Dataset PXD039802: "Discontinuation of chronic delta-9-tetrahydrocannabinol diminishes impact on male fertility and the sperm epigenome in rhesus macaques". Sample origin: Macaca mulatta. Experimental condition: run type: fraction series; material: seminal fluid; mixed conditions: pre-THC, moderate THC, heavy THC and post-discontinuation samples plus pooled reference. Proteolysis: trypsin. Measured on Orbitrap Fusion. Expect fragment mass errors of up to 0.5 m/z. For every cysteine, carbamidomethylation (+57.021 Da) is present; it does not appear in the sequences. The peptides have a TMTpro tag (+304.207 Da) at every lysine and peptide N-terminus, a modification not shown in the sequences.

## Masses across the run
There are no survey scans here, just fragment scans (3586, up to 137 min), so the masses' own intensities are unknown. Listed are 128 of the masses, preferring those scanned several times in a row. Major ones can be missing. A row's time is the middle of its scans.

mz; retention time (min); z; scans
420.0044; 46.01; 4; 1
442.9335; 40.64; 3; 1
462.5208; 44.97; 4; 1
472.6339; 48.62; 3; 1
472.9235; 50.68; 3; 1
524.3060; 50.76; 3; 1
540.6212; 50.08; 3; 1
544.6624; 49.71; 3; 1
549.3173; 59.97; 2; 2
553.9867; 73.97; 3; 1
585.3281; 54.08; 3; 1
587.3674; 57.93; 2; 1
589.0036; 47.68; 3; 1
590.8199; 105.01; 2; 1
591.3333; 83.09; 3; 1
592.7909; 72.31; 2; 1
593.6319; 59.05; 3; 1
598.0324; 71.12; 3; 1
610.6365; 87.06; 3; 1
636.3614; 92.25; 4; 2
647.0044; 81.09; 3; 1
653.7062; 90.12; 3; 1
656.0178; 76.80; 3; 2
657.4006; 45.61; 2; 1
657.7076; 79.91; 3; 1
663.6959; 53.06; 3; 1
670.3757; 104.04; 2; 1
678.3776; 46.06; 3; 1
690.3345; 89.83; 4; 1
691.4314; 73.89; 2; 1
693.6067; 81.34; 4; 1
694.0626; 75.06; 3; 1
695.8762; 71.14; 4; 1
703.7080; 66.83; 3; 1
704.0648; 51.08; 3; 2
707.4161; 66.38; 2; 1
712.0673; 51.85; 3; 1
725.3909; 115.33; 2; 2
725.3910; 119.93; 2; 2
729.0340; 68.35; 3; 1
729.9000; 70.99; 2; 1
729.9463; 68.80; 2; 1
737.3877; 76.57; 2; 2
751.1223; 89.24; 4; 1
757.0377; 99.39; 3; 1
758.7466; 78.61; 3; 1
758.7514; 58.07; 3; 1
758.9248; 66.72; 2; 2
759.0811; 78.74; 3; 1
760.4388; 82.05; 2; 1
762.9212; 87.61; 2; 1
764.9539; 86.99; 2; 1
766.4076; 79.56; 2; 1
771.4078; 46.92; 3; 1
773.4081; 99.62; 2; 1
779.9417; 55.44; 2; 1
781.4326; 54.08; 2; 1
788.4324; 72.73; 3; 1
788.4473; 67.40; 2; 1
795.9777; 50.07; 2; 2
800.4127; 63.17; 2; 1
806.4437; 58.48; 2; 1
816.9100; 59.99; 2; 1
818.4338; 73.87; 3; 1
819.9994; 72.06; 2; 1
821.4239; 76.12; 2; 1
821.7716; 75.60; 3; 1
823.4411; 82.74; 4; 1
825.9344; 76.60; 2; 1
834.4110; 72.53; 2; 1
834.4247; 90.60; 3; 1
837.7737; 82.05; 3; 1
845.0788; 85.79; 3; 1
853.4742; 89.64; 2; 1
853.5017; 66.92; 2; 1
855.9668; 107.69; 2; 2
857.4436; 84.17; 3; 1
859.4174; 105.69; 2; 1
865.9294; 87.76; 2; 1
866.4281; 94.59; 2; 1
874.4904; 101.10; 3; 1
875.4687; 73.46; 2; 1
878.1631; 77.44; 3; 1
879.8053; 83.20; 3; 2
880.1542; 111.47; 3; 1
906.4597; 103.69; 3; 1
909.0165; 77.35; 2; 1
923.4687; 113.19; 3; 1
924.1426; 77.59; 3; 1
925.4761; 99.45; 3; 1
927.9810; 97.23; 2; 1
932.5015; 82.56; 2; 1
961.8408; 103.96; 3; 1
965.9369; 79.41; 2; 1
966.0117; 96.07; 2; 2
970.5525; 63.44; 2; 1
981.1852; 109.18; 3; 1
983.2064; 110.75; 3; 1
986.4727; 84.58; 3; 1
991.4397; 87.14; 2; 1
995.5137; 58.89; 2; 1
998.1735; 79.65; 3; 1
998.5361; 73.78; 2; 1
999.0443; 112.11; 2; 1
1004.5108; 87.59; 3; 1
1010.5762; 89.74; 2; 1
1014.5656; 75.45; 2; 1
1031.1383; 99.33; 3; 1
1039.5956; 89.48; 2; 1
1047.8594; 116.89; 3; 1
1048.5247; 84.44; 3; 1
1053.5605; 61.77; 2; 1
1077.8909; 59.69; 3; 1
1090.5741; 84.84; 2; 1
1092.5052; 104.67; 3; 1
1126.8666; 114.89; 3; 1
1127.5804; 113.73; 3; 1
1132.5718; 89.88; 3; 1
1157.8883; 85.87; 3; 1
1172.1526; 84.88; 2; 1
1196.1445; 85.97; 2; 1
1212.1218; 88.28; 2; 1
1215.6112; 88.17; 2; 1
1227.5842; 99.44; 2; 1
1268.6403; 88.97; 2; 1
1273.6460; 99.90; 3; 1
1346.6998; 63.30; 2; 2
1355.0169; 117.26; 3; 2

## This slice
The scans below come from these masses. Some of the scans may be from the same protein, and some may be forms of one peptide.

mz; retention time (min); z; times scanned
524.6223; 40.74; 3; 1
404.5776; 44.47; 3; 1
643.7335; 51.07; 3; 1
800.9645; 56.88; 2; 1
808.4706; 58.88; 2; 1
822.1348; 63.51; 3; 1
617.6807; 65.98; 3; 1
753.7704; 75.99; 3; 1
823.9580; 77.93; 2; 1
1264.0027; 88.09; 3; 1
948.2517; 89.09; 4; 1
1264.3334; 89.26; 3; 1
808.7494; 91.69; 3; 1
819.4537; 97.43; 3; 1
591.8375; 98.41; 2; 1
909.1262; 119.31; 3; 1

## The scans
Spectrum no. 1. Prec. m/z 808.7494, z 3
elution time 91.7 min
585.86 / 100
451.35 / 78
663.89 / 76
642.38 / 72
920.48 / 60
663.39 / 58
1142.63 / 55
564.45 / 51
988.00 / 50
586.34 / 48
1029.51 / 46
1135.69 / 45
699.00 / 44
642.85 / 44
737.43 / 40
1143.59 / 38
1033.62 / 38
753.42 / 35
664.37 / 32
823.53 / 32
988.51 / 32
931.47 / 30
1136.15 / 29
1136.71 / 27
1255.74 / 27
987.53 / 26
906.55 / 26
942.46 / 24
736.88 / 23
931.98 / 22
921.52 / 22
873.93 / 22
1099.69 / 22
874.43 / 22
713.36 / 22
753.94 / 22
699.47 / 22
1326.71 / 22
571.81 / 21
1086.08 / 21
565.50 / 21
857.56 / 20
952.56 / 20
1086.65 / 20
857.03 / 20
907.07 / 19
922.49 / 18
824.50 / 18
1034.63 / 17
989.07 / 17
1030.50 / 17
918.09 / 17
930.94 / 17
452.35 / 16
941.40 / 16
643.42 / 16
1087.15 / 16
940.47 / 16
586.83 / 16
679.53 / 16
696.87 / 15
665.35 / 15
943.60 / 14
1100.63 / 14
Annotated peaks: 451.35: y1, 564.45: y2, 679.53: y3, 823.53: y5, 952.56: y6, 1099.69: y7, 1326.71: y9, 699.47: y10²⁺, 940.47: b5, 663.39: b9²⁺, 736.88: b10²⁺, 930.94: b14²⁺, 987.53: b15²⁺, 452.35: y1 iso1, 565.50: y2 iso1, 824.50: y5 iso1, 1100.63: y7 iso1
Best hit: CAEFQSANLFEGSDLK 90%
Protein: Phospholipase A1 member A (PLA1A, F6REC7)

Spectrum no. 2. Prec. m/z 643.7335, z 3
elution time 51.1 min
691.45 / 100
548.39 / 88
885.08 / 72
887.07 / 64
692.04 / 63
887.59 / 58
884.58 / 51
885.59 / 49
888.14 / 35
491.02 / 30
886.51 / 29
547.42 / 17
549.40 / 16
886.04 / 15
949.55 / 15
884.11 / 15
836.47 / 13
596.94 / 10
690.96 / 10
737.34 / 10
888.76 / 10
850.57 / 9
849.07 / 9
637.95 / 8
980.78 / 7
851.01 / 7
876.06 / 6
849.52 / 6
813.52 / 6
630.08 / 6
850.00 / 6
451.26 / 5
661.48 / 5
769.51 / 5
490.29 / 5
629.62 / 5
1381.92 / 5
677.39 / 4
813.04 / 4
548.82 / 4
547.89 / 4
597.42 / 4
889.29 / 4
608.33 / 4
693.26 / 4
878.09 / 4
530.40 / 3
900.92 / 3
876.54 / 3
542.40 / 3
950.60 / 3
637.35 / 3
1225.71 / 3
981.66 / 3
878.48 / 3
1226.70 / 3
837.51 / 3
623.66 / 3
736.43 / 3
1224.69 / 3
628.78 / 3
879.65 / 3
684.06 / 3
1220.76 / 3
Annotated peaks: 548.39: y2, 980.78: y3, 491.02: y3²⁺, 547.42: y4²⁺, 596.94: y5²⁺, 661.48: y6²⁺, 769.51: y8²⁺, 608.33: b3, 737.34: b4, 836.47: b5, 949.55: b6, 1381.92: b7, 691.45: b7²⁺, 530.40: y2-H2O, 837.51: b5 iso1, 950.60: b6 iso1, 981.66: y3 iso1
Best hit: SSEEVIKPK 99%
Protein: Thioredoxin domain-containing protein 2 (TXNDC2, A0A5F8A4P9)

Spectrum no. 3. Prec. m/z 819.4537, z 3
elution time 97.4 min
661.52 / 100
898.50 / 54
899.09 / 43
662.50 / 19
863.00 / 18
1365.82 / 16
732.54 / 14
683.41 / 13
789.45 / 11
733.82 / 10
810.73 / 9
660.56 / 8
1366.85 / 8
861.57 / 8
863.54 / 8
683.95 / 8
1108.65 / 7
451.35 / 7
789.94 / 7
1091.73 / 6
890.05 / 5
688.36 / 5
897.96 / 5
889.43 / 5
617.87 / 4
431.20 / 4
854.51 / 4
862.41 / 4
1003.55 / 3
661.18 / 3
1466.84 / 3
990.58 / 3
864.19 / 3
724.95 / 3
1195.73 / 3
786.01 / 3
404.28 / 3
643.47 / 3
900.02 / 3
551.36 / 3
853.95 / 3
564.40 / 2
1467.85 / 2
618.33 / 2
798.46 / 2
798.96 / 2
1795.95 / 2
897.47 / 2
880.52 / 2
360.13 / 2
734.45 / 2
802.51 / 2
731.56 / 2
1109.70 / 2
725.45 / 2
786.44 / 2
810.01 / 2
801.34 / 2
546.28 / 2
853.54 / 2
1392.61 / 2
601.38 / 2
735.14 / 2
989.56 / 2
Annotated peaks: 451.35: y1, 564.40: y2, 661.52: y3, 732.54: y4, 861.57: y5, 990.58: y6, 1091.73: y7, 404.28: b1, 551.36: b2, 880.52: b6, 1108.65: b8, 1195.73: b9, 1365.82: b11, 683.41: b11²⁺, 1466.84: b12, 733.82: b12²⁺, 798.46: b13²⁺, 863.00: b14²⁺, 1795.95: b15, 898.50: b15²⁺, 1003.55: b17²⁺, 643.47: y3-H2O, 863.54: b6-NH3, 617.87: b10-H2O²⁺, 724.95: b12-H2O²⁺, 853.95: b14-H2O²⁺, 889.43: b15-H2O²⁺, 662.50: y3 iso1, 862.41: y5 iso1, 1109.70: b8 iso1, 1366.85: b11 iso1, 1467.85: b12 iso1
Best hit: VFSNGADLSGITEEAPLK 99%
Protein: Alpha-1-antitrypsin (SERPINA1, F6U0C8)

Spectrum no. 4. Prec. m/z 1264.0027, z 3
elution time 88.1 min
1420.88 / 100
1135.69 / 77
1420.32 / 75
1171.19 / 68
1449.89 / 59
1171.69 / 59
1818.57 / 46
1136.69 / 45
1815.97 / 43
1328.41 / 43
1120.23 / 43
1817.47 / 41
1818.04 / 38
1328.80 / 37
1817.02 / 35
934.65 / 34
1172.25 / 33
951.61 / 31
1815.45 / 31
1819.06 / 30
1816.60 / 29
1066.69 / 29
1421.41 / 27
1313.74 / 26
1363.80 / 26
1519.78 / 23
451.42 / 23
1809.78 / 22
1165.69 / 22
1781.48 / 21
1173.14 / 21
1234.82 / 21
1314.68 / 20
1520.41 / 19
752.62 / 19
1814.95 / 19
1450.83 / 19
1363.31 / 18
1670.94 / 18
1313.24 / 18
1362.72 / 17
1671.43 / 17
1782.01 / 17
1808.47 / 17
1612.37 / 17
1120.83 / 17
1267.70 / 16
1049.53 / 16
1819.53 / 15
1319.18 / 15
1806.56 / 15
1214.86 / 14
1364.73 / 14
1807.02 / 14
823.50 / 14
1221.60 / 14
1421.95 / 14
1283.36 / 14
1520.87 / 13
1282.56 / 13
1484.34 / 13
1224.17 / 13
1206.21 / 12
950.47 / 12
Annotated peaks: 451.42: y1, 752.62: y4, 823.50: y5, 951.61: y6, 1066.69: y7, 1165.69: y8, 1449.89: y10, 1328.41: y18²⁺, 1135.69: b6, 1234.82: b7, 1363.80: b8, 1171.19: b14²⁺, 1313.24: b16²⁺, 1362.72: b17²⁺, 1420.32: b18²⁺, 1484.34: b19²⁺, 1519.78: b20²⁺, 934.65: y6-NH3, 1049.53: b12²⁺ or y7-NH3, 1136.69: b6 iso1, 1364.73: b8 iso1, 1450.83: y10 iso1
Best hit: WERPFDVEATKEEDFHVDQATTVK 90%
Protein: Alpha-1-antitrypsin (SERPINA1, F6U0C8)

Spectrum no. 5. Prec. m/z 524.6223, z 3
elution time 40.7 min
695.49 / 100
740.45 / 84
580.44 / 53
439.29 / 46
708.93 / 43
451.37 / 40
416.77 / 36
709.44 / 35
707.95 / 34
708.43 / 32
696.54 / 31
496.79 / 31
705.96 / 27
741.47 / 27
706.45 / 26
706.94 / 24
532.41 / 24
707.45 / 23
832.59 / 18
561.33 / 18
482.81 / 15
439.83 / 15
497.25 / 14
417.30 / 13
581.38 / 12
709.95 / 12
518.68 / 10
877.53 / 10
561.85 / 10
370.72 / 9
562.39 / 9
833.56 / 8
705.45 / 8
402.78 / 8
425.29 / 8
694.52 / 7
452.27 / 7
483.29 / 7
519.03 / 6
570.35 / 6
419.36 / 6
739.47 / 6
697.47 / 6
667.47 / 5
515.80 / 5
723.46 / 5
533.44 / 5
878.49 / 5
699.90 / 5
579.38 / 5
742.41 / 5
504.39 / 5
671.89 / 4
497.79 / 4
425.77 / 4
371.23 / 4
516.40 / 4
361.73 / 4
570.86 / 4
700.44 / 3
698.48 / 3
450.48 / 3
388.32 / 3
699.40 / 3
Annotated peaks: 451.37: y1, 580.44: y2, 740.45: y3, 370.72: y3²⁺, 877.53: y4, 439.29: y4²⁺, 419.36: b1, 532.41: b2, 695.49: b3, 832.59: b4, 416.77: b4²⁺, 496.79: b5²⁺, 561.33: b6²⁺, 723.46: y3-NH3, 504.39: a2, 667.47: a3, 518.68: parent-H2O³⁺, 452.27: y1 iso1, 533.44: b2 iso1, 581.38: y2 iso1, 696.54: b3 iso1, 741.47: y3 iso1, 833.56: b4 iso1, 878.49: y4 iso1
Best hit: NIYHCEK 99%
Protein: Alpha-1-antitrypsin (SERPINA1, F6U0C8)

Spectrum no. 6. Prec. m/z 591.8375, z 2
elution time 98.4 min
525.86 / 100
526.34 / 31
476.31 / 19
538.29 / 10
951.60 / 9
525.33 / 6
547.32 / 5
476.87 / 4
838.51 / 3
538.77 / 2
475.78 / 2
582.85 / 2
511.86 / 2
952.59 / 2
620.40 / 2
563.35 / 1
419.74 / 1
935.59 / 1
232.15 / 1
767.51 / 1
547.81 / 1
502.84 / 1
Annotated peaks: 232.15: y2, 620.40: b3, 767.51: b4, 838.51: b5, 951.60: b6, 582.85: parent-H2O²⁺, 952.59: b6 iso1
Best hit: DTVFALVN 90%
Protein: Alpha-1-antitrypsin (SERPINA1, F6U0C8)

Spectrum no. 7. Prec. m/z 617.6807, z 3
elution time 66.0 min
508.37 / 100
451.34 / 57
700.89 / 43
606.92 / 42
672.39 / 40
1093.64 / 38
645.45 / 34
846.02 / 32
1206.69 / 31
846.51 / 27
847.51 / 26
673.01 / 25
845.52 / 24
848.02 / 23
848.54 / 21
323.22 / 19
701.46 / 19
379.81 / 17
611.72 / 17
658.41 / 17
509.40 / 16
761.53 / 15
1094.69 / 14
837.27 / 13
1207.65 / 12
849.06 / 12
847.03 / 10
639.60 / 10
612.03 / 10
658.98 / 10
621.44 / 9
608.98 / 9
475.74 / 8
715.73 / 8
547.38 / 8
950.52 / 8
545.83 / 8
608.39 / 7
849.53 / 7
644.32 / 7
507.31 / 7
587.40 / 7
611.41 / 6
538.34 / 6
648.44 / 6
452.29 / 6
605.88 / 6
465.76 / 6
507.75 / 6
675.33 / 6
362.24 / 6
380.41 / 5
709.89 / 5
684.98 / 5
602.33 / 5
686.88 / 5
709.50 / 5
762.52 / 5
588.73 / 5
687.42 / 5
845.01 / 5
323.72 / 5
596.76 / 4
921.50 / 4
Annotated peaks: 451.34: y1, 508.37: y2, 645.45: y3, 323.22: y3²⁺, 379.81: y4²⁺, 465.76: y6²⁺, 545.83: y7²⁺, 602.33: y8²⁺, 709.50: y10²⁺, 547.38: b2, 648.44: b3, 761.53: b4, 921.50: b5, 1093.64: b7, 1206.69: b8, 672.39: b9²⁺, 700.89: b10²⁺, 538.34: b7-H2O²⁺, 611.72: parent-H2O³⁺, 509.40: y2 iso1, 762.52: b4 iso1, 1094.69: b7 iso1, 1207.65: b8 iso1
Best hit: ELTICGDLHGK 99%
Protein: Serine/threonine-protein phosphatase with EF-hands (PPEF1, F7C4V6)

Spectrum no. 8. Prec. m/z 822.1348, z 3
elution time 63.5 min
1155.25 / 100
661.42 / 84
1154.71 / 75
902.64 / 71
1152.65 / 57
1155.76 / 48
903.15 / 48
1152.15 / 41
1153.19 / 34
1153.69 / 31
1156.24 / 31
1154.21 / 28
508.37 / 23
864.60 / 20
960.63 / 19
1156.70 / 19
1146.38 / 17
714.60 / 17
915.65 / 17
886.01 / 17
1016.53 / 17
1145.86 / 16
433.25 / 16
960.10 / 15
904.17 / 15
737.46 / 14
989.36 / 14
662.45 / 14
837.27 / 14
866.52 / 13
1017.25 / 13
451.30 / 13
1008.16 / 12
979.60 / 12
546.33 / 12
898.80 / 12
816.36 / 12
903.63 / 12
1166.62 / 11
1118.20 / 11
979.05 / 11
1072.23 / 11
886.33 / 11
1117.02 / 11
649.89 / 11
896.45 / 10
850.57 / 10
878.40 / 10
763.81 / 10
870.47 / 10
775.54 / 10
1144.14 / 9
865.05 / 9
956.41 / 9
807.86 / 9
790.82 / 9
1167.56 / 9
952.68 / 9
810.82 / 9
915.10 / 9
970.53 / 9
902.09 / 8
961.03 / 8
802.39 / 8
Annotated peaks: 451.30: y1, 508.37: y2, 737.46: y4, 866.52: y5, 649.89: y6²⁺, 714.60: y7²⁺, 902.64: y10²⁺, 960.10: y11²⁺, 1016.53: y12²⁺, 433.25: b1, 546.33: b2, 661.42: b3, 775.54: b4, 1166.62: b7, 864.60: b9²⁺, 915.10: b10²⁺, 979.05: b11²⁺, 816.36: parent-H2O³⁺, 662.45: b3 iso1, 1167.56: b7 iso1
Best hit: QIN(deam)NYVEKETQGK 95%
Protein: Alpha-1-antitrypsin (SERPINA1, F6U0C8)

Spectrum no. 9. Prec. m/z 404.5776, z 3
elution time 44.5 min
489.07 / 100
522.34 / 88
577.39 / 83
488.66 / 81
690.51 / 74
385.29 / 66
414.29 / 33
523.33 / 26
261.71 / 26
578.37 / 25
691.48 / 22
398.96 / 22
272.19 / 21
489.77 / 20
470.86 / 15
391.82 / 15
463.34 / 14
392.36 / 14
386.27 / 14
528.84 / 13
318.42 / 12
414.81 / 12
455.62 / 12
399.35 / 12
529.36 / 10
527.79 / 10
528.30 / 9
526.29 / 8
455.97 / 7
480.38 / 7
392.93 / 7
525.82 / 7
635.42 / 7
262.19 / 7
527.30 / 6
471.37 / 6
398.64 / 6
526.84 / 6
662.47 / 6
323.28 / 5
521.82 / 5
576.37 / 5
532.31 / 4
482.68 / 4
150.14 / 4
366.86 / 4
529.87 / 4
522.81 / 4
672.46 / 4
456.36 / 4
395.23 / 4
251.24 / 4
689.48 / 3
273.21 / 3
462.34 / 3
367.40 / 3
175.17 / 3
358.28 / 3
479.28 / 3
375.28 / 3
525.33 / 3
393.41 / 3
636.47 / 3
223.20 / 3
Annotated peaks: 175.17: y1, 272.19: y2, 385.29: y3, 522.34: y4, 261.71: y4²⁺, 635.42: y5, 318.42: y5²⁺, 375.28: y6²⁺, 392.36: b1, 463.34: b2, 577.39: b3, 690.51: b4, 414.29: b5²⁺, 470.86: b6²⁺, 672.46: b4-H2O, 398.96: parent-H2O³⁺, 386.27: y3 iso1, 578.37: b3 iso1, 636.47: y5 iso1, 691.48: b4 iso1
Best hit: SANLHLPR 99%
Protein: Alpha-1-antitrypsin (SERPINA1, F6U0C8)

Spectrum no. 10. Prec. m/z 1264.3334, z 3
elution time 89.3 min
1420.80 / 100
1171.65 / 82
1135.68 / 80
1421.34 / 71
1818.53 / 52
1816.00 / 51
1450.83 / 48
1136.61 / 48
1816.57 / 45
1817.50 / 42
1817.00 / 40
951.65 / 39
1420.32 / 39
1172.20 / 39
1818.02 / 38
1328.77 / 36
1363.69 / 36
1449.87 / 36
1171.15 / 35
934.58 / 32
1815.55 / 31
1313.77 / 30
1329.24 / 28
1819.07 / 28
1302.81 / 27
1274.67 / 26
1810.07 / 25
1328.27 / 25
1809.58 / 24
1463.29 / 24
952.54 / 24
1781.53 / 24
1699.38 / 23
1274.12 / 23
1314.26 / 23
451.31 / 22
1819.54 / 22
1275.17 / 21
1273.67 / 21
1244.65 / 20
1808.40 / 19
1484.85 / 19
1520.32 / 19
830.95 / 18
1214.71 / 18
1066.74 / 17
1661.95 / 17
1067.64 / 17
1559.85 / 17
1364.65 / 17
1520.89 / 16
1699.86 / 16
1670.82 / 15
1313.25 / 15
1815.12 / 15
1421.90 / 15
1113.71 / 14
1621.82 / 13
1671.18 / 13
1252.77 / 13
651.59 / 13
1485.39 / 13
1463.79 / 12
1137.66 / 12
Against scan 4, the neutral mass is about 0.99 Da heavier. Recurring here: that scan's b6, b8, b14²⁺, b16²⁺, b18²⁺, y1 and y18²⁺.
Annotated peaks: 451.31: y1, 651.59: y3, 1450.83: y10, 1214.71: y16²⁺, 1328.77: y18²⁺, 1135.68: b6, 1363.69: b8, 1113.71: b13²⁺, 1171.15: b14²⁺, 1244.65: b15²⁺, 1313.25: b16²⁺, 1420.32: b18²⁺, 1484.85: b19²⁺, 1520.32: b20²⁺, 1670.82: b23²⁺, 1661.95: b23-H2O²⁺, 1136.61: b6 iso1, 1364.65: b8 iso1
Best hit: WERPFDVEATKEEDFHVDQ(deam)ATTVK 65% / WERPFDVEATKEEDFHVDQATTVK as its M+1 isotope 10% / WER(cit)PFDVEATKEEDFHVDQATTVK 10%
Protein: Alpha-1-antitrypsin (SERPINA1, F6U0C8), if the peptide is right

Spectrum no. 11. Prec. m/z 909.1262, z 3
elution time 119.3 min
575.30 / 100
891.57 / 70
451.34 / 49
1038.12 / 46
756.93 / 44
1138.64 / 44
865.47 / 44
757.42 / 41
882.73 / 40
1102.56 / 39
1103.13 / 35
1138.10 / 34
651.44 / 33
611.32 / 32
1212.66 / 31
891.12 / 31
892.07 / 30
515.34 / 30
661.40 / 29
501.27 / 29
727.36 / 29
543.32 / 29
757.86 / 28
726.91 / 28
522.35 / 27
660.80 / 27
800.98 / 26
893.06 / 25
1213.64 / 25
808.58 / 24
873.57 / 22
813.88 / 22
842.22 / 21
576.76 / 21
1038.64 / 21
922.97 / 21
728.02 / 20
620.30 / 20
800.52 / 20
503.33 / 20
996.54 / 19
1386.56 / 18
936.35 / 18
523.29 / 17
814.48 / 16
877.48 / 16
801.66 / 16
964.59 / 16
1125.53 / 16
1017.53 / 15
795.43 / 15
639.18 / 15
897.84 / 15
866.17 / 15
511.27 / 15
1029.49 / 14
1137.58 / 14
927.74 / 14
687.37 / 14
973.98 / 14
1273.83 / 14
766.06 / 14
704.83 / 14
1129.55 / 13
Annotated peaks: 451.34: y1, 522.35: y2, 651.44: y3, 996.54: y6, 1125.53: y7, 503.33: b6²⁺, 576.76: b7²⁺, 620.30: b8²⁺, 727.36: b10²⁺, 800.98: b11²⁺, 865.47: b12²⁺, 922.97: b13²⁺, 1038.12: b15²⁺, 1102.56: b16²⁺, 1138.10: b17²⁺, 964.59: b14-H2O²⁺
Best hit: LYHSEAFSVN(deam)FEDTEEAK 75%
Protein: Alpha-1-antitrypsin (SERPINA1, F6U0C8), if the peptide is right

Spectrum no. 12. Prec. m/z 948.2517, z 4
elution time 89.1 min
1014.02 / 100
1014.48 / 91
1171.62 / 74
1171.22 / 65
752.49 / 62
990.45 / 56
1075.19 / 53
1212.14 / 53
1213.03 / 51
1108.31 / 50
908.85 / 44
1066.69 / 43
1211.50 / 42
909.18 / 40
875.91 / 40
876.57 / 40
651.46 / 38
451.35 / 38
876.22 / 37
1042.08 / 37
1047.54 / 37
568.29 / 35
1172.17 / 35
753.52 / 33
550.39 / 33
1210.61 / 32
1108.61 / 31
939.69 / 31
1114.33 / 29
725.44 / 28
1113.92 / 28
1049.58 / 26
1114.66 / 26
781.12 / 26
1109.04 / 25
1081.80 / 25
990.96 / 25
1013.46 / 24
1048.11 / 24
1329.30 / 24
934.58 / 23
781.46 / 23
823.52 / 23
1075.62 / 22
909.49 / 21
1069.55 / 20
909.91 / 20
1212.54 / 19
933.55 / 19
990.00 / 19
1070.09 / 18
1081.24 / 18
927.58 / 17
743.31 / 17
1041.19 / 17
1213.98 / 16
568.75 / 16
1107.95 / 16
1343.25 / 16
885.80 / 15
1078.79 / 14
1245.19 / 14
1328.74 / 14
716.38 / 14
Same neutral mass as scan 4, in a different charge state. The peaks in common include scan 4's b14²⁺, y1, y4, y5 and y7.
Annotated peaks: 451.35: y1, 550.39: y2, 651.46: y3, 752.49: y4, 823.52: y5, 1066.69: y7, 725.44: y10²⁺, 568.29: b6²⁺, 1171.22: b14²⁺, 875.91: b16³⁺, 908.85: b17³⁺, 990.00: b19³⁺, 1047.54: b21³⁺, 1081.24: b22³⁺, 933.55: y6-H2O, 934.58: y6-NH3, 1113.92: b13²⁺ or b23³⁺, 753.52: y4 iso1
Best hit: WERPFDVEATKEEDFHVDQATTVK 90%
Protein: Alpha-1-antitrypsin (SERPINA1, F6U0C8)

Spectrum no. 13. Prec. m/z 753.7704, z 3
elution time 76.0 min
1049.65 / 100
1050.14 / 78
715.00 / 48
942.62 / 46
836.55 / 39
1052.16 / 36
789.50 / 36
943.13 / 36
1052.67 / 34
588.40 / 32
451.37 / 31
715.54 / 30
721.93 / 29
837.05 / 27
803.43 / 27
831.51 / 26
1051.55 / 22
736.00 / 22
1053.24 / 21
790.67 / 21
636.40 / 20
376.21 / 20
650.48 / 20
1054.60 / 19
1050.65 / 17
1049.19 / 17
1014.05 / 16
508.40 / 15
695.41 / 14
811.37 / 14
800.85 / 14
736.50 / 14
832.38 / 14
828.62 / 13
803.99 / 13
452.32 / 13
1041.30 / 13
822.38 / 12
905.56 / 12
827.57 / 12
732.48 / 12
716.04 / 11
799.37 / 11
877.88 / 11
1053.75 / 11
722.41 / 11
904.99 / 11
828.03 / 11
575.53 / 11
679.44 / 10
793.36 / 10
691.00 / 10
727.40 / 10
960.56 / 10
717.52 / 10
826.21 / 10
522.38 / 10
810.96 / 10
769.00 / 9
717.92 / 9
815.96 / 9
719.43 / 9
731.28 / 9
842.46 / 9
Annotated peaks: 451.37: y1, 522.38: y2, 789.50: y5, 650.48: y9²⁺, 715.00: y10²⁺, 836.55: y12²⁺, 942.62: y14²⁺, 376.21: b1, 588.40: b3, 831.51: b5, 960.56: b6, 679.44: b9²⁺, 736.00: b10²⁺, 904.99: b14²⁺, 790.67: y5 iso1, 832.38: b5 iso1
Best hit: APDQDEIQRLPGLAK 99%
Protein: Carboxypeptidase (CTSA, F7G1E1)

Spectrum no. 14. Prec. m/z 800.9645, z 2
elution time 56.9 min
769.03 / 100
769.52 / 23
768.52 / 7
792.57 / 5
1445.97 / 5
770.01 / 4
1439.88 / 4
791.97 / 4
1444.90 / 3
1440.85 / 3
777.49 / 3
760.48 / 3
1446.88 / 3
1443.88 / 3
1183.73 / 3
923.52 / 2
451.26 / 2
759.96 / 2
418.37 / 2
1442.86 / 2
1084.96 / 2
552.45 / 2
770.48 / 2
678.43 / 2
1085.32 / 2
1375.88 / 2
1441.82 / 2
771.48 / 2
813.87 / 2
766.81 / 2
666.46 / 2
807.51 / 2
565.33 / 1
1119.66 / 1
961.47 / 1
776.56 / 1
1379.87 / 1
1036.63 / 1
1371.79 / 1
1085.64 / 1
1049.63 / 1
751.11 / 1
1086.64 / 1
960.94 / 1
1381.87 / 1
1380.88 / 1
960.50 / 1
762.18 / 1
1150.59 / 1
Annotated peaks: 451.26: y1, 552.45: y2, 666.46: y3, 923.52: y5, 1183.73: y7, 418.37: b1, 807.51: b4, 1049.63: b6, 1150.59: b7, 777.49: y4-NH3, 791.97: parent-H2O²⁺
Best hit: LM(ox)IEQNTK 90%
Protein: Alpha-1-antitrypsin (SERPINA1, F6U0C8)

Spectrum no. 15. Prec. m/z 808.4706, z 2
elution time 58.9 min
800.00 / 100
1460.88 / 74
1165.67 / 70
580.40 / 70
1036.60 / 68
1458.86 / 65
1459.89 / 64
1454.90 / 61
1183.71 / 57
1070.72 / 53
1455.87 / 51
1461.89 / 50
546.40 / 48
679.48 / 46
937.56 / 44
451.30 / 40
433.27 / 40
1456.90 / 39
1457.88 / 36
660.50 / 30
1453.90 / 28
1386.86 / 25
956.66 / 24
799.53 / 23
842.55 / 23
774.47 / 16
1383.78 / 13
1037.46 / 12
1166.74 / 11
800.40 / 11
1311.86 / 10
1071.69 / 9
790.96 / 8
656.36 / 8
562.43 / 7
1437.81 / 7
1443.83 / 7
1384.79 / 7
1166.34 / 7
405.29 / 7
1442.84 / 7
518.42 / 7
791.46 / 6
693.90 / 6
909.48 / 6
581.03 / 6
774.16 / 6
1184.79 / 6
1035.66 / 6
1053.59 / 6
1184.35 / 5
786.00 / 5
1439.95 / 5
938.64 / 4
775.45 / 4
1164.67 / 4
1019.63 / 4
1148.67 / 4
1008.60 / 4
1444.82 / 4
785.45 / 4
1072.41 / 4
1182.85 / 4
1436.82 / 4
Against scan 8, the neutral mass is about 848.46 Da lighter. The peaks in common include scan 8's b1, b2 and y1.
Annotated peaks: 451.30: y1, 580.40: y2, 679.48: y3, 842.55: y4, 956.66: y5, 1070.72: y6, 1183.71: y7, 433.27: b1, 546.40: b2, 660.50: b3, 774.47: b4, 937.56: b5, 1036.60: b6, 1165.67: b7, 562.43: y2-H2O, 1053.59: y6-NH3, 1019.63: b6-NH3, 1148.67: b7-NH3, 405.29: a1, 518.42: a2, 909.48: a5, 1008.60: a6, 799.53: parent-H2O²⁺, 775.45: b4 iso1, 1037.46: b6 iso1, 1071.69: y6 iso1
Best hit: QINNYVEK 99%
Protein: Alpha-1-antitrypsin (SERPINA1, F6U0C8)

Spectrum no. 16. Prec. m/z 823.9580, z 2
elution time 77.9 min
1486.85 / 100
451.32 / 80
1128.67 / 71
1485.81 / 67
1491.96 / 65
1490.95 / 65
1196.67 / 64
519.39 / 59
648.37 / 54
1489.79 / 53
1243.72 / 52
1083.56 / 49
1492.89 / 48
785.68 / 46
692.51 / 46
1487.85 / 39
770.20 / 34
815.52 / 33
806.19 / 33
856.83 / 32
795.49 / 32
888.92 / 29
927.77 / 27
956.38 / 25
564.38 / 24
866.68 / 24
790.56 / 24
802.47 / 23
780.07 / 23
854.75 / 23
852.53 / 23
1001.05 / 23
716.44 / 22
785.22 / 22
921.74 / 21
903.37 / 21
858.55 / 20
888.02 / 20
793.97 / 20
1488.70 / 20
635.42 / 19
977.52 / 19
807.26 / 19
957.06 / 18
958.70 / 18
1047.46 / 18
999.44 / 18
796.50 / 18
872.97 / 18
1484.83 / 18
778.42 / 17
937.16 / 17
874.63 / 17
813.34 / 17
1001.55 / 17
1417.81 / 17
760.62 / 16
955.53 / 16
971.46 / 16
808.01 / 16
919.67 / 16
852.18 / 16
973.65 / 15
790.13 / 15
Annotated peaks: 451.32: y1, 564.38: y2, 635.42: y3, 692.51: y4, 852.53: y5, 1128.67: y7, 1243.72: y8, 519.39: b2, 648.37: b3, 795.49: b4, 955.53: b5, 1083.56: b7, 1196.67: b8, 796.50: b4 iso1
Best hit: VDEFCGALK 99%
Protein: Thioredoxin domain-containing protein 2 (TXNDC2, A0A5F8A4P9)

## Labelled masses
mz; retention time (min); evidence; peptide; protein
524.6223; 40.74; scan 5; NIYHCEK; SERPINA1
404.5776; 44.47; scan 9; SANLHLPR; SERPINA1
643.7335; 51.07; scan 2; SSEEVIKPK; TXNDC2
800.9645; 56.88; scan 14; LM(ox)IEQNTK; SERPINA1
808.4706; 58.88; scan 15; QINNYVEK; SERPINA1
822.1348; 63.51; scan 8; QIN(deam)NYVEKETQGK; SERPINA1
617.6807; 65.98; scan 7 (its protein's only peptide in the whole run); ELTICGDLHGK; PPEF1 (rests on one peptide)
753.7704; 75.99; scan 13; APDQDEIQRLPGLAK; CTSA
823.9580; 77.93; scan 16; VDEFCGALK; TXNDC2
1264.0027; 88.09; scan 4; WERPFDVEATKEEDFHVDQATTVK; SERPINA1
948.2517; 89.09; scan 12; WERPFDVEATKEEDFHVDQATTVK; SERPINA1
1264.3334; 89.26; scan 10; WERPFDVEATKEEDFHVDQ(deam)ATTVK (uncertain); SERPINA1, if the peptide is right
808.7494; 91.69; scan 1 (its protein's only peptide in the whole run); CAEFQSANLFEGSDLK; PLA1A (rests on one peptide)
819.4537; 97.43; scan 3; VFSNGADLSGITEEAPLK; SERPINA1
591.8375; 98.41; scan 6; DTVFALVN; SERPINA1
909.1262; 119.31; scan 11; LYHSEAFSVN(deam)FEDTEEAK (uncertain); SERPINA1, if the peptide is right

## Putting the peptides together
- Scans 2 and 16: 2 peptides of Thioredoxin domain-containing protein 2 (TXNDC2, A0A5F8A4P9). These scans cover residues 137-145 and 309-317 of its 328 residues.
- Scans 3, 4, 5, 6, 8, 9, 12, 14 and 15: 8 peptides of Alpha-1-antitrypsin (SERPINA1, F6U0C8). These scans cover residues 220-232, 243-250, 258-281, 292-298, 347-354, 375-392 and 437-444 of its 458 residues. Scans 10 and 11 may belong here too.